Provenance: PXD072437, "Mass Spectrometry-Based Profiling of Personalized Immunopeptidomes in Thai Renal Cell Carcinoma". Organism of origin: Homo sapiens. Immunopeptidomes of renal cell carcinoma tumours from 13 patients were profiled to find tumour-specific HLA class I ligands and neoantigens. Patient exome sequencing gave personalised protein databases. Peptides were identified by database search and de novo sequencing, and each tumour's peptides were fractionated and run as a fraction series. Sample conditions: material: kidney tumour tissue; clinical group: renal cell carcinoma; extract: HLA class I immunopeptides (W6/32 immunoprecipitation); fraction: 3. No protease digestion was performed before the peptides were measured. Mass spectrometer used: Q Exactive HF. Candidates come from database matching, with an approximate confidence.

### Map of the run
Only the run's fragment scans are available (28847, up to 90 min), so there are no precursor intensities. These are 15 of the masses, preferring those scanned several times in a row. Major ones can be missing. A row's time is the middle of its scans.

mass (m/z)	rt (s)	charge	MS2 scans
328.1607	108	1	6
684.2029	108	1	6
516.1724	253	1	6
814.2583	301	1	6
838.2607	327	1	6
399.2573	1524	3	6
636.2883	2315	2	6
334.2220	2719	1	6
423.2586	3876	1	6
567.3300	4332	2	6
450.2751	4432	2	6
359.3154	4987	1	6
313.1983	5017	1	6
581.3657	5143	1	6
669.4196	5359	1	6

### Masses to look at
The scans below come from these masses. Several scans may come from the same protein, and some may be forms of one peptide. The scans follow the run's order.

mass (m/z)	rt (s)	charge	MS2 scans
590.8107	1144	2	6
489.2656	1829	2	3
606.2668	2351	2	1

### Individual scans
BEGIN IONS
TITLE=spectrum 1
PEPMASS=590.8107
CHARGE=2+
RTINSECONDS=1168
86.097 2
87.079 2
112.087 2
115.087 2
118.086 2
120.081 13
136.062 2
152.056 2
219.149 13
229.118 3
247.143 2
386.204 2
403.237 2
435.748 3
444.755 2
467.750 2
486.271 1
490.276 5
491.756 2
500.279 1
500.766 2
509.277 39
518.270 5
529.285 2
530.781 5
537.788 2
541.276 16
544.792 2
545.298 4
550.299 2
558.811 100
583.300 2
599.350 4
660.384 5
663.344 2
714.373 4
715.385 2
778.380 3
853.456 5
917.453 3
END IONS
Shortlist:
#1 FVRDM[Oxidation]IREV: 0.99
Protein: Large ribosomal subunit protein eL36 (RPL36, Q9Y3U8)
Explained peaks:
- 558.811: p-CH4SO++
- 219.149: a2+
- 120.081: imm F
- 518.270: b4+
- 490.276: a4+
- 714.373: y6-CH4SO+
- 599.350: y5-CH4SO+
- 229.118: y2-H2O+
- 917.453: b7-NH3+
- 778.380: b6+
- 247.143: b2+
- 118.086: y1+
- 403.237: y3+
- 112.087: imm R-NH3
- 386.204: y3-NH3+
- 467.750: b7++
- 86.097: imm L/I
- 663.344: y5+

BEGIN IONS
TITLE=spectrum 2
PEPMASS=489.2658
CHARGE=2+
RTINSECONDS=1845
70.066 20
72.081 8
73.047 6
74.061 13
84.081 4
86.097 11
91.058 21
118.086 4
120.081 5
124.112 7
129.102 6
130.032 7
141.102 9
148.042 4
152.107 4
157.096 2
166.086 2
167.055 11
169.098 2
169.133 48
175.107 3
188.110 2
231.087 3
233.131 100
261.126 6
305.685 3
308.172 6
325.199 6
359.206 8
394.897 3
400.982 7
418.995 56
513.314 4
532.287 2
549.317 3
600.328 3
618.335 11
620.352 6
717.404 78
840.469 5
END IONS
Shortlist:
#1 M[Oxidation]IPARFAGV: 0.99
Protein: von Willebrand factor (VWF, P04275)
Explained peaks:
- 233.131: a2+
- 717.404: y7+
- 70.066: imm P
- 86.097: imm L/I
- 141.102: internal-PA-CO
- 72.081: imm V
- 359.206: y7++
- 620.352: y6+
- 325.199: internal-PAR
- 261.126: b2+
- 120.081: imm F
- 118.086: y1+
- 600.328: internal-PARFAG
- 175.107: y2+
- 549.317: y5+
- 532.287: y5-NH3+
- 169.098: internal-PA
- 157.096: y2-H2O+

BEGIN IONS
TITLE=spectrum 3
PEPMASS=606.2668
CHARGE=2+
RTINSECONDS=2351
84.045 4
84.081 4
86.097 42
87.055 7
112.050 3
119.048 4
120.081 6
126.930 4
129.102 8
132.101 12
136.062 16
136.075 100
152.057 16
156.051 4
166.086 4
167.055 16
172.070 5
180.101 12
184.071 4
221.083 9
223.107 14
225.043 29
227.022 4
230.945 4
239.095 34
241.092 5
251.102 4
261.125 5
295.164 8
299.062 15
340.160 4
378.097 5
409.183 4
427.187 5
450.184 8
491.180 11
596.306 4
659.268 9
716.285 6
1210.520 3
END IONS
Shortlist:
#1 IM[Oxidation]DDPAGNSYL: 0.99
Protein: Zinc finger protein ZPR1 (ZPR1, O75312)
Explained peaks:
- 136.075: imm Y
- 86.097: imm L/I
- 223.107: internal-SY-CO
- 132.101: y1+
- 491.180: b4+
- 659.268: b6+
- 295.164: y2+
- 87.055: imm N
- 716.285: b7+
- 378.097: internal-M[Oxidation]DD
- 172.070: internal-GN
- 261.125: b2+
- 251.102: internal-SY
- 340.160: internal-PAGN

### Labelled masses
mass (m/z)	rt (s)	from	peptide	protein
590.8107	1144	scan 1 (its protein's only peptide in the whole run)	FVRDM[Oxidation]IREV	RPL36 (rests on one peptide)
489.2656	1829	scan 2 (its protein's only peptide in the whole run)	M[Oxidation]IPARFAGV	VWF (rests on one peptide)
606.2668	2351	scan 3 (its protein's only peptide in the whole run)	IM[Oxidation]DDPAGNSYL	ZPR1 (rests on one peptide)